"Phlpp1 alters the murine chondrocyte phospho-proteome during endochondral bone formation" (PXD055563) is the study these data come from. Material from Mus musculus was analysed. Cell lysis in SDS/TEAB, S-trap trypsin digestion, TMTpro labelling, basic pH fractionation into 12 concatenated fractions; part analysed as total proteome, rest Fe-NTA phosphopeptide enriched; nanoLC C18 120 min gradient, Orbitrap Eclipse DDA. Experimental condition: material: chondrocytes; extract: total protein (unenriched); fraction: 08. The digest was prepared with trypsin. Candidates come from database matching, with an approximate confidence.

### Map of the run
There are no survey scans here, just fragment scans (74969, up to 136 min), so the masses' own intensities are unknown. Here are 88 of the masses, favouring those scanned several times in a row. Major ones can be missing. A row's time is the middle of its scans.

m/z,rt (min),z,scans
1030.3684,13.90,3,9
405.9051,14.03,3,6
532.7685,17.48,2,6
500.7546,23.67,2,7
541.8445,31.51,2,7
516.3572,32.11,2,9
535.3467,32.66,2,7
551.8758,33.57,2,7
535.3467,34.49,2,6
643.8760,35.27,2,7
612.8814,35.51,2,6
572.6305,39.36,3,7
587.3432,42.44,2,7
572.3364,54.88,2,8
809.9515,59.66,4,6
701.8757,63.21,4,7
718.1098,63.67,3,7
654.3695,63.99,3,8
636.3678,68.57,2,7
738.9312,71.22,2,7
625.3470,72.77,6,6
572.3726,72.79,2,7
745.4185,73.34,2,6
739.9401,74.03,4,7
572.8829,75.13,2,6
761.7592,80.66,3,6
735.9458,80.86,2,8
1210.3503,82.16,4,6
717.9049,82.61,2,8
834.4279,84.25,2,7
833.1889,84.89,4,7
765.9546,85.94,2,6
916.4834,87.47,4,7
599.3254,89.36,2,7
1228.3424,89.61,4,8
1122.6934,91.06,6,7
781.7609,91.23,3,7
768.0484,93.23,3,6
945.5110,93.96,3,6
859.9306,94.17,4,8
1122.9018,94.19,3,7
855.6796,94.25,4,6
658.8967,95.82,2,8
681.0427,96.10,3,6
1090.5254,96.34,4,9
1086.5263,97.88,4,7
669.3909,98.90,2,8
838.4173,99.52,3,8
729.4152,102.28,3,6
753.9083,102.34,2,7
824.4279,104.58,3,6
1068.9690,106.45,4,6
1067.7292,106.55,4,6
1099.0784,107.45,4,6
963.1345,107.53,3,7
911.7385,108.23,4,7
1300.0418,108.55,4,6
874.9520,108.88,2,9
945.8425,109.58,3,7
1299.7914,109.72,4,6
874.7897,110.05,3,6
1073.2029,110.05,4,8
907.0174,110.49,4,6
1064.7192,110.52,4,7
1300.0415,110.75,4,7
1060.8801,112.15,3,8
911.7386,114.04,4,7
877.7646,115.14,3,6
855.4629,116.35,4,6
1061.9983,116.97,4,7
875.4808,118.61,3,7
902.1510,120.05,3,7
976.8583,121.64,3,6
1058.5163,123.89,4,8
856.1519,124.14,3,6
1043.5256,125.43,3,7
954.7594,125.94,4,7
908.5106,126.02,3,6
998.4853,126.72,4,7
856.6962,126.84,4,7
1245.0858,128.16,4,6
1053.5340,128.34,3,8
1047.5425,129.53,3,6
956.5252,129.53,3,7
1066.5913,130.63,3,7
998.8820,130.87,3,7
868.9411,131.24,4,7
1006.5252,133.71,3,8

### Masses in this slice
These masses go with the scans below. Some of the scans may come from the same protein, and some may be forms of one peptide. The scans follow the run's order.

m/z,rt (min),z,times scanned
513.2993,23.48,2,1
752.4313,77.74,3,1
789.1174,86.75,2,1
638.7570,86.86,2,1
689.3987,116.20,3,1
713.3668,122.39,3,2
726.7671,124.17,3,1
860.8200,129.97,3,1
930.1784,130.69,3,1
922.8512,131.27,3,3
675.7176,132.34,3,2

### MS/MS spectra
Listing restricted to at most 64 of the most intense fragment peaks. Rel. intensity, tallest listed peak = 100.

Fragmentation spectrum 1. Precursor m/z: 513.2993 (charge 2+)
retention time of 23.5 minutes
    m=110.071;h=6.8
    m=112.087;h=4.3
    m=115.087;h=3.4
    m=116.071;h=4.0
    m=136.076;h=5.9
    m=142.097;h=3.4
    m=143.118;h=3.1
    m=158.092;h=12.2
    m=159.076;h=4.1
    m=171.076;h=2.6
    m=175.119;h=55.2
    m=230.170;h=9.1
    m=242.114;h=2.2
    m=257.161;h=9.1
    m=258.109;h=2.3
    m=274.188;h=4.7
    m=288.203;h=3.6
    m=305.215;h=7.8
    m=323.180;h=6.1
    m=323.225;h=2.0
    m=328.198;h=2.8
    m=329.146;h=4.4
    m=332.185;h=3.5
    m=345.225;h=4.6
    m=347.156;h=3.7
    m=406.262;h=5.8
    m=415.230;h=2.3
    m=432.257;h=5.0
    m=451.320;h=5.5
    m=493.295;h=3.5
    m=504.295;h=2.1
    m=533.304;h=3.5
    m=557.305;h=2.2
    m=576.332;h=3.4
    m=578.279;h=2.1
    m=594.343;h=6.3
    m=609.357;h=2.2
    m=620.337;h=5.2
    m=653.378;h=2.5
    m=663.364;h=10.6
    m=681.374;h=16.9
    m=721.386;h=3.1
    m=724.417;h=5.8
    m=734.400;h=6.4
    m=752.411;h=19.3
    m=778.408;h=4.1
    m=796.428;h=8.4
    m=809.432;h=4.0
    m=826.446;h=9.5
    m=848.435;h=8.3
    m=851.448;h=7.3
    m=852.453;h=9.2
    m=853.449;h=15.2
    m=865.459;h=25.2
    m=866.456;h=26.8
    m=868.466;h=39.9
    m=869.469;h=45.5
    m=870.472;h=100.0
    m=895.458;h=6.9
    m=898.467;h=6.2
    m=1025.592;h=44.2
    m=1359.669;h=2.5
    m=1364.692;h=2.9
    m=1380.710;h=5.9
Explained peaks: {"y1 +R": 175.12, "y2 +V": 274.19, "y3 +A": 345.23, "y4 +S": 432.26, "y5 +T": 533.30, "y6 +S": 620.34, "b1 +[TMTpro]-T": 406.26, "b2 +S": 493.30, "b3 +T": 594.34, "b4 +S": 681.37, "b5 +A": 752.41, "y1-NH3": 158.09, "y2-NH3": 257.16, "y3-NH3": 328.20, "y4-NH3": 415.23, "b3-H2O": 576.33, "b4-H2O": 663.36, "b5-H2O": 734.40, "a4": 653.38, "a5": 724.42, "parent-H2O++": 504.30, "parent": 1025.59, "int STSA": 347.16, "imm. R-NH3": 112.09, "whole tag": 305.22}
Peptide call: [TMTpro]-TSTSAVR
Conf.: confident, 99%
Other contenders: none
Source protein: Stalled ribosome sensor GCN1 (Gcn1, E9PVA8)

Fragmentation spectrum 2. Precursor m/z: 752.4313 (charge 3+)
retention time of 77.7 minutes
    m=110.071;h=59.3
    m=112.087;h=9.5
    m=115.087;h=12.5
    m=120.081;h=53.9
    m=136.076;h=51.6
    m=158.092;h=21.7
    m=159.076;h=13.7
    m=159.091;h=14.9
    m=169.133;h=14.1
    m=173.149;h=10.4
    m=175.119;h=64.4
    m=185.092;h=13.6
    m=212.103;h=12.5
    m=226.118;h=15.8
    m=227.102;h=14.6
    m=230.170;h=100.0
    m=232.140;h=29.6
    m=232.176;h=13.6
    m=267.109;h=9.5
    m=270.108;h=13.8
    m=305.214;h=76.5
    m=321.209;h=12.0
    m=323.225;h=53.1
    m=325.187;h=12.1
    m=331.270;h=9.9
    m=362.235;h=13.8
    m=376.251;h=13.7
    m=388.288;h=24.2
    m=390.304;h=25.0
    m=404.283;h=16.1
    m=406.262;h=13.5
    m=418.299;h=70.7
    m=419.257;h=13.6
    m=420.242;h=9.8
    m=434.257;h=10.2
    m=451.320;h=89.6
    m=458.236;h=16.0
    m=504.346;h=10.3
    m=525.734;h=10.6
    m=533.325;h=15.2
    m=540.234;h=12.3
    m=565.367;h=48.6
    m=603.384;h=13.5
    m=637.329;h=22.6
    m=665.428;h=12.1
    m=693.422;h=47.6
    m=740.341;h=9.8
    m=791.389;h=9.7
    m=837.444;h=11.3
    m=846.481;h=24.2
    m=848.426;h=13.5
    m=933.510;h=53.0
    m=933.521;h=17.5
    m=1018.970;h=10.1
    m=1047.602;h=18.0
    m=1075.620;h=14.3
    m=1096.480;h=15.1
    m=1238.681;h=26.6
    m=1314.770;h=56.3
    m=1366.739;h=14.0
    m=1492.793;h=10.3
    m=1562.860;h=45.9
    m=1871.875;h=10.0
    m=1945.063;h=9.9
Explained peaks: {"y1 +R": 175.12, "y2 +G": 232.14, "y4 +PE": 458.24, "y7 +GQK[TMTpro]": 1075.62, "y8 +Y": 1238.68, "y9 +Q": 1366.74, "y11 +PV": 1562.86, "b1 +[TMTpro]-L": 418.30, "b2 +F": 565.37, "b3 +Q": 693.42, "y1-NH3": 158.09, "y12-NH3++": 837.44, "a1": 390.30, "a3": 665.43, "int QPV": 325.19, "imm. R-NH3": 112.09, "imm. F": 120.08, "imm. Y": 136.08, "whole tag": 305.21}
Peptide call: [TMTpro]-LFQPVQYGQK[TMTpro]PEGR
Conf.: confident, 99%
Other contenders: none
Source protein: E1A-binding protein p400 (Ep400, Q8CHI8)

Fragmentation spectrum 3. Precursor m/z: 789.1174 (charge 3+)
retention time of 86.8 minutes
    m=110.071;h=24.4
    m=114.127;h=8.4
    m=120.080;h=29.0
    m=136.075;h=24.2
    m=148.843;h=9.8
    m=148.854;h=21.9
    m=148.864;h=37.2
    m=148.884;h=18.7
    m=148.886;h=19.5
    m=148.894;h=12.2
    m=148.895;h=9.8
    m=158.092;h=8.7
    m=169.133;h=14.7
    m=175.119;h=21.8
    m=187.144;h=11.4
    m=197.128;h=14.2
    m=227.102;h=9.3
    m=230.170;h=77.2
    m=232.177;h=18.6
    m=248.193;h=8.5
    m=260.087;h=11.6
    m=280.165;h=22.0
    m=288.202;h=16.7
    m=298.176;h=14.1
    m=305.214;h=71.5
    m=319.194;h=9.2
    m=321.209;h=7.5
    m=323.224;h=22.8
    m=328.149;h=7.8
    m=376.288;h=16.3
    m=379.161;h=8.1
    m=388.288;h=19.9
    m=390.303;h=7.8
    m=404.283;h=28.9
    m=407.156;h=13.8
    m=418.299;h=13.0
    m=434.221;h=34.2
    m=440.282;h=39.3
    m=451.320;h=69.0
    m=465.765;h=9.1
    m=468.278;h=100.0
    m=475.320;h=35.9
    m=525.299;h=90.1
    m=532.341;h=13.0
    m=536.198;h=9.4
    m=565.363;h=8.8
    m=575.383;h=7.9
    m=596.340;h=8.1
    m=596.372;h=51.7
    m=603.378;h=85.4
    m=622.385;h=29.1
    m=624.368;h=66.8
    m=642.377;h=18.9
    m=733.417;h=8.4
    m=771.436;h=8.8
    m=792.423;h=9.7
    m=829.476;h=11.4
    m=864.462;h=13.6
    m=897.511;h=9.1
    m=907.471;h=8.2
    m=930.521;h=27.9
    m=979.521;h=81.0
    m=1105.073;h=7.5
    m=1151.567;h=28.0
Explained peaks: {"y1 +K[TMTpro]": 451.32, "y2 +N": 565.36, "y3 +G": 622.39, "y5 +FQ": 897.51, "b1 +[TMTpro]-V": 404.28, "b2 +A": 475.32, "b3 +Q": 603.38, "b5 +PE": 829.48, "b6 +T": 930.52, "y4-NH3": 733.42, "a1": 376.29, "a3": 575.38, "int TPV-H2O": 280.17, "int TPV": 298.18, "int PET": 328.15, "imm. F": 120.08, "whole tag": 305.21}
Peptide call: [TMTpro]-VAQPETPVTLQFQGNK[TMTpro]
Conf.: confident, 99%
Other contenders: none
Source protein: E1A-binding protein p400 (Ep400, Q8CHI8)

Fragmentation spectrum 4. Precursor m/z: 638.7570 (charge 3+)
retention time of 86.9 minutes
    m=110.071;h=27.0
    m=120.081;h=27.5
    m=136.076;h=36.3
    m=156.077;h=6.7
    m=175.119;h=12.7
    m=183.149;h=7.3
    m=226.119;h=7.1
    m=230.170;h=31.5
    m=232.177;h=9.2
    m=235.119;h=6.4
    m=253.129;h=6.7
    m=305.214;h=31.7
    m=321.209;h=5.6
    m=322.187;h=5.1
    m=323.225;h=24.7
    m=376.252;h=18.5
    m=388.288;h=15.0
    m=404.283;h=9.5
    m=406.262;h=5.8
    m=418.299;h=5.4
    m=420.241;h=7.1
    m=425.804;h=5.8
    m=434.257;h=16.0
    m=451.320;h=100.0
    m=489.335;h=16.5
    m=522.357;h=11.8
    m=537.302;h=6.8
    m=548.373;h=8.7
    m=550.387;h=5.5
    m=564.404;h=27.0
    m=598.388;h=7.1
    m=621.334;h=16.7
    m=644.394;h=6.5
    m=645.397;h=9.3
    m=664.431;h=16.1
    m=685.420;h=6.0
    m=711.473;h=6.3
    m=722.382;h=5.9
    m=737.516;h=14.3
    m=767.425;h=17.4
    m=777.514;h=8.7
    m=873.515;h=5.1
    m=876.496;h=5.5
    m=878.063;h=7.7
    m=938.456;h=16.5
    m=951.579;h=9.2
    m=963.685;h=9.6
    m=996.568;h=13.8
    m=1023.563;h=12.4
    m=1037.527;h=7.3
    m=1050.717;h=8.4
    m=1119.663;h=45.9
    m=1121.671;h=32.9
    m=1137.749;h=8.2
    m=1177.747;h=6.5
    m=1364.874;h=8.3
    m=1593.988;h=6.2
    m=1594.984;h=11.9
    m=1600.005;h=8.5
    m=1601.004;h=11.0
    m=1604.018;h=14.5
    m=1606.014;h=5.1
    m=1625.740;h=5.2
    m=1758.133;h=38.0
Explained peaks: {"y1 +K[TMTpro]": 451.32, "y2 +V": 550.39, "y4 +GG": 664.43, "y5 +L": 777.51, "y7 +SS": 951.58, "y9 +LL": 1177.75, "b1 +[TMTpro]-K[TMTpro]": 737.52, "b2++ +L": 425.80, "b3 +L": 963.69, "b4 +S": 1050.72, "b5 +S": 1137.75, "b8 +LGG": 1364.87, "whole tag": 305.21}
Peptide call: [TMTpro]-K[TMTpro]LLSSLGGVK[TMTpro]
Conf.: confident, 99%
Other contenders: none
Source protein: Stalled ribosome sensor GCN1 (Gcn1, E9PVA8)

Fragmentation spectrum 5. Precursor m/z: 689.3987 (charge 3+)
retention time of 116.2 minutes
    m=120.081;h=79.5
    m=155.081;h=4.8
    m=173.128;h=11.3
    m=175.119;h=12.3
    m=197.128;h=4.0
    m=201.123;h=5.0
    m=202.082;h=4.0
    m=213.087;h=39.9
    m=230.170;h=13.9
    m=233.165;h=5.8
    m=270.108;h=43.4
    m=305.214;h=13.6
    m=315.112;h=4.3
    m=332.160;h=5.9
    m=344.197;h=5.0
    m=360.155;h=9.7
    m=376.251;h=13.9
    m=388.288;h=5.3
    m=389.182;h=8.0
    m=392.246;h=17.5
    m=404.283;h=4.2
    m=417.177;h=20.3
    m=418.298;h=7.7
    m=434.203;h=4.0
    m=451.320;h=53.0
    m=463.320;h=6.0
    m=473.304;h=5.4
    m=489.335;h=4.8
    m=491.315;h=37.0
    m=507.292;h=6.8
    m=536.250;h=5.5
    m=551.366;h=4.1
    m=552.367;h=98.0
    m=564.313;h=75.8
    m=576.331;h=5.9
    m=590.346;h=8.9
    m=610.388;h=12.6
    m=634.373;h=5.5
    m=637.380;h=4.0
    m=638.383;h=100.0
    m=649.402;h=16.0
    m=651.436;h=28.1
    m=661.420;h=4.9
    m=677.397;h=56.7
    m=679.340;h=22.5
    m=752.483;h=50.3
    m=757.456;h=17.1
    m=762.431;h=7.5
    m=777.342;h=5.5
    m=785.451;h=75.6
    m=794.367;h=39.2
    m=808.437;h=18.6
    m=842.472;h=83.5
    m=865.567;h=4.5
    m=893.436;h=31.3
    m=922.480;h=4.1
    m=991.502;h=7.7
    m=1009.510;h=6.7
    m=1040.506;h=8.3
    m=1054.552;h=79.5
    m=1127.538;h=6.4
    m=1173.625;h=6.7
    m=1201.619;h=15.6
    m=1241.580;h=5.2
Explained peaks: {"y1 +K[TMTpro]": 451.32, "y2 +T": 552.37, "y3 +V": 651.44, "y4 +T": 752.48, "y5 +I": 865.57, "b1 +[TMTpro]-S": 392.25, "b2 +V": 491.32, "b3 +F": 638.38, "b4 +F": 785.45, "b5 +G": 842.47, "b7 +PD": 1054.55, "b8 +F": 1201.62, "b2-H2O": 473.30, "a2": 463.32, "a3": 610.39, "a4": 757.46, "a8": 1173.63, "int GP": 155.08, "int TV-CO": 173.13, "int TV": 201.12, "int PD": 213.09, "int GPD": 270.11, "int PDF": 360.16, "int FGPD": 417.18, "imm. F": 120.08, "whole tag": 305.21}
Peptide call: [TMTpro]-SVFFGPDFITVTK[TMTpro]
Conf.: confident, 99%
Other contenders: none
Source protein: NFU1 iron-sulfur cluster scaffold homolog, mitochondrial (Nfu1, Q9QZ23)

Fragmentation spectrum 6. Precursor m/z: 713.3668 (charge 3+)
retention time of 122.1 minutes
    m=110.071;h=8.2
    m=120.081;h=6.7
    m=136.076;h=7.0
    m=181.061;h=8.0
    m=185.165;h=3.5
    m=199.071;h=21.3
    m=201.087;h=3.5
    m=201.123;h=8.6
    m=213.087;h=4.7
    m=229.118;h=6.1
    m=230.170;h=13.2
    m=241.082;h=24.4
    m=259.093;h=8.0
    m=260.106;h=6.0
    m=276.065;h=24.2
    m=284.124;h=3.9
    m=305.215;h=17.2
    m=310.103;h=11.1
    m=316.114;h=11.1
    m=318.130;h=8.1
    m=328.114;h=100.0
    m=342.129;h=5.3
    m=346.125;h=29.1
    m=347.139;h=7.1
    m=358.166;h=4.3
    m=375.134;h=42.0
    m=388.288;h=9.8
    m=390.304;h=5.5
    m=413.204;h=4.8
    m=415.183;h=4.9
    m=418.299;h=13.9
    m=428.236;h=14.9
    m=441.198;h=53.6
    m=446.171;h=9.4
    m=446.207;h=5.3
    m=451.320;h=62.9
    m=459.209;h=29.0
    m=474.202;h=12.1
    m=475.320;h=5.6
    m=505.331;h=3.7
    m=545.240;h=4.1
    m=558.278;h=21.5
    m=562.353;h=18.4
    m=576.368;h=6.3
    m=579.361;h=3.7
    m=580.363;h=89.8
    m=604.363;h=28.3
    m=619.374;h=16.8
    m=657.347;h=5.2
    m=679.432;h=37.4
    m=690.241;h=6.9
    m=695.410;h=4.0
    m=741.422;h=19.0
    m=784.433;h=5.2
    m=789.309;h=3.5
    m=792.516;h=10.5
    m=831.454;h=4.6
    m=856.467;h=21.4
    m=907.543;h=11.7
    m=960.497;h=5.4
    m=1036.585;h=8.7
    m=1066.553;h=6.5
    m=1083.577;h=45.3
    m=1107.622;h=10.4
Explained peaks: {"y1 +K[TMTpro]": 451.32, "y2 +E": 580.36, "y3 +V": 679.43, "y4 +L": 792.52, "y5 +D": 907.54, "y6 +E": 1036.59, "y7 +A": 1107.62, "b2 +[Acetyl]-SE": 259.09, "b3 +S": 346.13, "b4 +L": 459.21, "b5 +V": 558.28, "b6 +V": 657.35, "y2-H2O": 562.35, "b2-H2O": 241.08, "b3-H2O": 328.11, "b4-H2O": 441.20, "a3": 318.13, "int AE": 201.09, "int SL": 201.12, "int DL": 229.12, "int VC[Carbamidomethyl]": 260.11, "int C[Carbamidomethyl]D": 276.07, "int AED": 316.11, "int VC[Carbamidomethyl]D": 375.13, "int DVAE": 415.18, "int C[Carbamidomethyl]DVA": 446.17, "int VVC[Carbamidomethyl]D": 474.20, "whole tag": 305.22}
Peptide call: [Acetyl]-SESLVVC[Carbamidomethyl]DVAEDLVEK[TMTpro]
Conf.: confident, 99%
Other contenders: none
Source protein: Glia maturation factor beta (Gmfb, Q9CQI3)

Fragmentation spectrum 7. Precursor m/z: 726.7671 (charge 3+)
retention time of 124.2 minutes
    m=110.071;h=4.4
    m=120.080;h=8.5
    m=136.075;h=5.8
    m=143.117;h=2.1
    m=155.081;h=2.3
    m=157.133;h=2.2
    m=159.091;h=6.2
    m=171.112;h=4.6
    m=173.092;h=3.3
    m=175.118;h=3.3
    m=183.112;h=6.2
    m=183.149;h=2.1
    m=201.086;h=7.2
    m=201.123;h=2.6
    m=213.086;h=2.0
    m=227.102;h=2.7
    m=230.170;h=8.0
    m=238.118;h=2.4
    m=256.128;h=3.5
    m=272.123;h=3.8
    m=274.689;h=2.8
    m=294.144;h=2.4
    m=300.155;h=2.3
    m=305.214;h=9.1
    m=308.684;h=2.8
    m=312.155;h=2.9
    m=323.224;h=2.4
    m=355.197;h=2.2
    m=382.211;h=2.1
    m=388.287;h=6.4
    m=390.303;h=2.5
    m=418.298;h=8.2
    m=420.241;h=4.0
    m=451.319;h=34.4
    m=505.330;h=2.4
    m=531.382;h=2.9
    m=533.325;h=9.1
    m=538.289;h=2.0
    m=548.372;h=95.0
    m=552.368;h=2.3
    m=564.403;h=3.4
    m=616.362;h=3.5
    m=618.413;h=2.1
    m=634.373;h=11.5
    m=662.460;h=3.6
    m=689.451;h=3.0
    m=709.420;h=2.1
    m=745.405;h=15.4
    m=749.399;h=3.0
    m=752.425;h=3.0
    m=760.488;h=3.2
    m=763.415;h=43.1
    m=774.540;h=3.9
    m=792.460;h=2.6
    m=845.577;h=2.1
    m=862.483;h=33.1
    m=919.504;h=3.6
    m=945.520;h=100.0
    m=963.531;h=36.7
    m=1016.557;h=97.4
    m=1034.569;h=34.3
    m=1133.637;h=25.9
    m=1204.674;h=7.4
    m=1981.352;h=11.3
Explained peaks: {"y1 +K[TMTpro]": 451.32, "y2 +P": 548.37, "y2++": 274.69, "y4 +IL": 774.54, "y5 +A": 845.58, "b1 +[TMTpro]-D": 420.24, "b2 +I": 533.33, "b3 +T": 634.37, "b4 +E": 763.42, "b5 +V": 862.48, "b6 +T": 963.53, "b7 +A": 1034.57, "b8 +V": 1133.64, "b9 +A": 1204.67, "b3-H2O": 616.36, "b4-H2O": 745.41, "b6-H2O": 945.52, "b7-H2O": 1016.56, "a2": 505.33, "int AV-CO": 143.12, "int TA-H2O": 155.08, "int AV": 171.11, "int TA": 173.09, "int VT-H2O": 183.11, "int AE": 201.09, "int VT": 201.12, "int AEA": 272.12, "int VAE": 300.16, "whole tag": 305.21}
Peptide call: [TMTpro]-DITEVTAVAEAILPK[TMTpro]
Conf.: confident, 99%
Other contenders: none
Source protein: E1A-binding protein p400 (Ep400, Q8CHI8)

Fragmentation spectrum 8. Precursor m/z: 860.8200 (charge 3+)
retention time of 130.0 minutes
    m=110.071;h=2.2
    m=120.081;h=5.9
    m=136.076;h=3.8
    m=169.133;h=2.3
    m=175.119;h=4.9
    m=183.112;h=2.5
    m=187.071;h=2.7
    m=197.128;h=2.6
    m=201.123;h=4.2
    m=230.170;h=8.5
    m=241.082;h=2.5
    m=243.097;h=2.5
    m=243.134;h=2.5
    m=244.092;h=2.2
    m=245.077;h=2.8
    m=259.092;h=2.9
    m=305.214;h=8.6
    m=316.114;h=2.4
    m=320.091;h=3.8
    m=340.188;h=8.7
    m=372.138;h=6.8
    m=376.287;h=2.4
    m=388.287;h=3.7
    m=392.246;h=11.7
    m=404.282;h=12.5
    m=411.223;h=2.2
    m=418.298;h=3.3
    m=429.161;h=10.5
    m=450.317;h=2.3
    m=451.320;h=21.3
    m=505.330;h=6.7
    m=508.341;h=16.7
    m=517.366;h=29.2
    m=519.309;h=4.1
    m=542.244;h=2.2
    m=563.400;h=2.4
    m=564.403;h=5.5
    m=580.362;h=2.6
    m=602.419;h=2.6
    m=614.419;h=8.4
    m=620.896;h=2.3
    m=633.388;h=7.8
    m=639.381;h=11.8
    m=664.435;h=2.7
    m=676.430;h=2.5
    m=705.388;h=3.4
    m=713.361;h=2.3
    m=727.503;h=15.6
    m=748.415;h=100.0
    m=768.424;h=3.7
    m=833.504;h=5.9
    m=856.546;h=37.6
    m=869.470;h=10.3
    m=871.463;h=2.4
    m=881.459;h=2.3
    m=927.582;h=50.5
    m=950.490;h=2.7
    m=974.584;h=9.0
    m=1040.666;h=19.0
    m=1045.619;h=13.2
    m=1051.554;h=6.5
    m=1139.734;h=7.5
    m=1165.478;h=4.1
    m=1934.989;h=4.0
Explained peaks: {"y1 +K[TMTpro]": 451.32, "y2 +G": 508.34, "y3 +M": 639.38, "y4 +E": 768.42, "y5 +T": 869.47, "b1 +[TMTpro]-V": 404.28, "b2 +L": 517.37, "b3 +P": 614.42, "b4 +L": 727.50, "b5 +E": 856.55, "b6 +A": 927.58, "b7 +L": 1040.67, "b8 +V": 1139.73, "a1": 376.29, "int VT-H2O": 183.11, "int DA": 187.07, "int VT": 201.12, "int LE": 243.13, "int DAG": 244.09, "int PLE": 340.19, "int PLEA": 411.22, "whole tag": 305.21}
Peptide call: [TMTpro]-VLPLEALVTDAGEVTEMGK[TMTpro]
Conf.: confident, 99%
Other contenders: none
Source protein: Stalled ribosome sensor GCN1 (Gcn1, E9PVA8)

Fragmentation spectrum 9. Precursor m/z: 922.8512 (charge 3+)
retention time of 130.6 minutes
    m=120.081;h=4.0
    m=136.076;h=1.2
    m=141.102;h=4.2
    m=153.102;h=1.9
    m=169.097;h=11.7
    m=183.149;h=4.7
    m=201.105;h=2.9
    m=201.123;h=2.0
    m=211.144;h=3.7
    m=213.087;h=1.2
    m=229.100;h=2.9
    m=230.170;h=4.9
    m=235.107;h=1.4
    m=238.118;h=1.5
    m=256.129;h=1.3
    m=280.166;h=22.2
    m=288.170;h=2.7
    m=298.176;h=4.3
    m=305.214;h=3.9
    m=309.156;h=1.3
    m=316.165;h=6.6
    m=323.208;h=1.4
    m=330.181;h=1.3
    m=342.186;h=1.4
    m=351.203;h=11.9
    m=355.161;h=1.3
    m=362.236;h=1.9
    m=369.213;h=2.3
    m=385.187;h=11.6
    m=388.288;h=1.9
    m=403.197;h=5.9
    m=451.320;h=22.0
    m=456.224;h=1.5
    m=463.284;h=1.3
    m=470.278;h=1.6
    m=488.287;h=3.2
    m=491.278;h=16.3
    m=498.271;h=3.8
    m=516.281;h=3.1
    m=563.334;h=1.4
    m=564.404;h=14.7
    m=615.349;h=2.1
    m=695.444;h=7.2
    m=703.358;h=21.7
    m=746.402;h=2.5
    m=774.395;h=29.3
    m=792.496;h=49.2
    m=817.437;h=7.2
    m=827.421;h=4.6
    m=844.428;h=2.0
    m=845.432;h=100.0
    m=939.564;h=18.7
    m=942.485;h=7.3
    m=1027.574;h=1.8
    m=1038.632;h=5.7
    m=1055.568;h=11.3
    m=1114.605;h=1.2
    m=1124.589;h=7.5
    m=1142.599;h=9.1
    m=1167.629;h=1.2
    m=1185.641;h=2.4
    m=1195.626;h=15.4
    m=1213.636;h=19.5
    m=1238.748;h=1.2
Explained peaks: {"y1 +K[TMTpro]": 451.32, "y2 +L": 564.40, "y3 +M": 695.44, "y4 +P": 792.50, "y5 +F": 939.56, "y6 +V": 1038.63, "y8 +SL": 1238.75, "b1 +[TMTpro]-G": 362.24, "b2 +E": 491.28, "b4 +PD": 703.36, "b5 +A": 774.40, "b6 +A": 845.43, "b7 +P": 942.49, "b8 +L": 1055.57, "b9 +S": 1142.60, "b10 +A": 1213.64, "b6-H2O": 827.42, "b9-H2O": 1124.59, "b10-H2O": 1195.63, "a2": 463.28, "a5": 746.40, "a6": 817.44, "a8": 1027.57, "a9": 1114.61, "a10": 1185.64, "int AP-CO": 141.10, "int AP": 169.10, "int PL-CO": 183.15, "int PM-CO": 201.11, "int LS": 201.12, "int PL": 211.14, "int PD": 213.09, "int PM": 229.10, "int FS": 235.11, "int SAP-H2O": 238.12, "int SAP": 256.13, "int PLS-H2O": 280.17, "int PLS": 298.18, "int PAF": 316.17, "int PML": 342.19, "int PDAA": 355.16, "int APLS": 369.21, "int PAFS": 403.20, "int PAFSL": 516.28, "int PAFSLV": 615.35, "imm. F": 120.08, "whole tag": 305.21}
Peptide call: [TMTpro]-GEPDAAPLSAPAFSLVFPMLK[TMTpro]
Conf.: confident, 99%
Other contenders: none
Source protein: Stalled ribosome sensor GCN1 (Gcn1, E9PVA8)

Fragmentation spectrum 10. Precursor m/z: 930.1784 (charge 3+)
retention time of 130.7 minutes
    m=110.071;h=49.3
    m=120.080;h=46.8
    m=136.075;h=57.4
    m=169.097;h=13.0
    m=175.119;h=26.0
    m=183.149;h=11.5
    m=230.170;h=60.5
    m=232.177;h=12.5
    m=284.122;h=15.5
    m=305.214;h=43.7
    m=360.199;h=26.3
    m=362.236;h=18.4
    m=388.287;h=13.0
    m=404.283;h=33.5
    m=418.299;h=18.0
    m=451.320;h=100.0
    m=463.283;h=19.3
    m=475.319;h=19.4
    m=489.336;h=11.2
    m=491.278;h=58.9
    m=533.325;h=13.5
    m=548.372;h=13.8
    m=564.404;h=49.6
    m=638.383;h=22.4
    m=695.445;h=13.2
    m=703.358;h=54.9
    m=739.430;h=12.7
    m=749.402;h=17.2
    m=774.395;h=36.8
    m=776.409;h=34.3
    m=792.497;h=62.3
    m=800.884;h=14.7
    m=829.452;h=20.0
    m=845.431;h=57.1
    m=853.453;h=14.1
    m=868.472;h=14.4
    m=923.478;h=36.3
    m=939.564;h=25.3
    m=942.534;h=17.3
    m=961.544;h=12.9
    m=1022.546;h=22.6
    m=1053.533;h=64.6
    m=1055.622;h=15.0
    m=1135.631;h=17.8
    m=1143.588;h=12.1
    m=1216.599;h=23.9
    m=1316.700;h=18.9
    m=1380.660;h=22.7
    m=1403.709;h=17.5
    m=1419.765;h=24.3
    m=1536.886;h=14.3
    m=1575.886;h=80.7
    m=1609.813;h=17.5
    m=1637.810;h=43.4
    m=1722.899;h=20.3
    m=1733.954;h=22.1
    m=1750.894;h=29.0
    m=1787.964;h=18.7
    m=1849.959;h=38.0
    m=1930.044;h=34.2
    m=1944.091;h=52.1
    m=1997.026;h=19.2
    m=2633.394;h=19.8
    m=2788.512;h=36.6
Explained peaks: nothing assigned
Peptide call: unassigned

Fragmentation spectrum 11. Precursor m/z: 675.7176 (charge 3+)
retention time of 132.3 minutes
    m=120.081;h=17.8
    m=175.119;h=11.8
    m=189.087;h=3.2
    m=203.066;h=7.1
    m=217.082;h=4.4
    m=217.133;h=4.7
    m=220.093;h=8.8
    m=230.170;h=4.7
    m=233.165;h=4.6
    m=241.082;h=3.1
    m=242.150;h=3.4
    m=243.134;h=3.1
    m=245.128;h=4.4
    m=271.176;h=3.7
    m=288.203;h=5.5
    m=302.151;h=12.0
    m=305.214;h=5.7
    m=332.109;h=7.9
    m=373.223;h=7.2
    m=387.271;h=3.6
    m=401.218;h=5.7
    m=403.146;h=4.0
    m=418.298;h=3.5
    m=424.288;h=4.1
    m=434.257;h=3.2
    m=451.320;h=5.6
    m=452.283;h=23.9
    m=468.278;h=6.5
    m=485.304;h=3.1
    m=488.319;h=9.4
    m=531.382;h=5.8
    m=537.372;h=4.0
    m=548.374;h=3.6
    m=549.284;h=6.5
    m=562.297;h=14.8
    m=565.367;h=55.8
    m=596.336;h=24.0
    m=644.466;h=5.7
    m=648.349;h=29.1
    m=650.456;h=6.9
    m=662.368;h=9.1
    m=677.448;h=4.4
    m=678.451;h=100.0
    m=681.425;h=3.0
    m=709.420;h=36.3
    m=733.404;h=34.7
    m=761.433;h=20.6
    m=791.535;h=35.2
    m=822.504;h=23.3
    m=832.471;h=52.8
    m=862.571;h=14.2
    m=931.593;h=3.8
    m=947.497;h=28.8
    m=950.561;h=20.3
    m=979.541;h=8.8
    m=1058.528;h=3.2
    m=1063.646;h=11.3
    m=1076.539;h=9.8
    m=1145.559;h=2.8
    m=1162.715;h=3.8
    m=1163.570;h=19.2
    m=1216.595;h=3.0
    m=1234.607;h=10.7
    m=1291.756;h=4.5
Explained peaks: {"y1 +R": 175.12, "y2 +L": 288.20, "y3 +V": 387.27, "y4 +T": 488.32, "y5 +C[Carbamidomethyl]": 648.35, "y6 +L": 761.43, "y7 +A": 832.47, "y8 +D": 947.50, "y9 +E": 1076.54, "y10 +S": 1163.57, "y11 +A": 1234.61, "b1 +[TMTpro]-F": 452.28, "b2 +L": 565.37, "b3 +L": 678.45, "b4 +L": 791.54, "b5 +A": 862.57, "y2-NH3": 271.18, "y9-H2O": 1058.53, "y10-H2O": 1145.56, "y11-H2O": 1216.60, "b6-H2O": 931.59, "a1": 424.29, "a2": 537.37, "a3": 650.46, "int SE-CO": 189.09, "int SE": 217.08, "int SED": 332.11, "int ASED": 403.15, "imm. F": 120.08, "whole tag": 305.21}
Peptide call: [TMTpro]-FLLLASEDALC[Carbamidomethyl]TVLR
Conf.: confident, 99%
Other contenders: none
Source protein: Stalled ribosome sensor GCN1 (Gcn1, E9PVA8)

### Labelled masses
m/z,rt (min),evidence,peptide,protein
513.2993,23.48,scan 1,[TMTpro]-TSTSAVR,Gcn1
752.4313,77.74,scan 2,[TMTpro]-LFQPVQYGQK[TMTpro]PEGR,Ep400
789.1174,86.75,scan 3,[TMTpro]-VAQPETPVTLQFQGNK[TMTpro],Ep400
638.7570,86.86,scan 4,[TMTpro]-K[TMTpro]LLSSLGGVK[TMTpro],Gcn1
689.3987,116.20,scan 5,[TMTpro]-SVFFGPDFITVTK[TMTpro],Nfu1
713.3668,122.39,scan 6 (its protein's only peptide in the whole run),[Acetyl]-SESLVVC[Carbamidomethyl]DVAEDLVEK[TMTpro],Gmfb (rests on one peptide)
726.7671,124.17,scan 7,[TMTpro]-DITEVTAVAEAILPK[TMTpro],Ep400
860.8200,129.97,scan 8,[TMTpro]-VLPLEALVTDAGEVTEMGK[TMTpro],Gcn1
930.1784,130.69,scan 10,unknown,-
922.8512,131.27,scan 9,[TMTpro]-GEPDAAPLSAPAFSLVFPMLK[TMTpro],Gcn1
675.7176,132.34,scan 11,[TMTpro]-FLLLASEDALC[Carbamidomethyl]TVLR,Gcn1

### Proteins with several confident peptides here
- Scans 1, 4, 8, 9 and 11: 5 peptides of Stalled ribosome sensor GCN1 (Gcn1, E9PVA8). These scans cover residues 437-443, 530-544, 590-599, 617-635 and 966-986 of its 2671 residues.
- Scans 2, 3 and 7: 3 peptides of E1A-binding protein p400 (Ep400, Q8CHI8). These scans cover residues 1055-1069, 1462-1475 and 1537-1552 of its 3072 residues.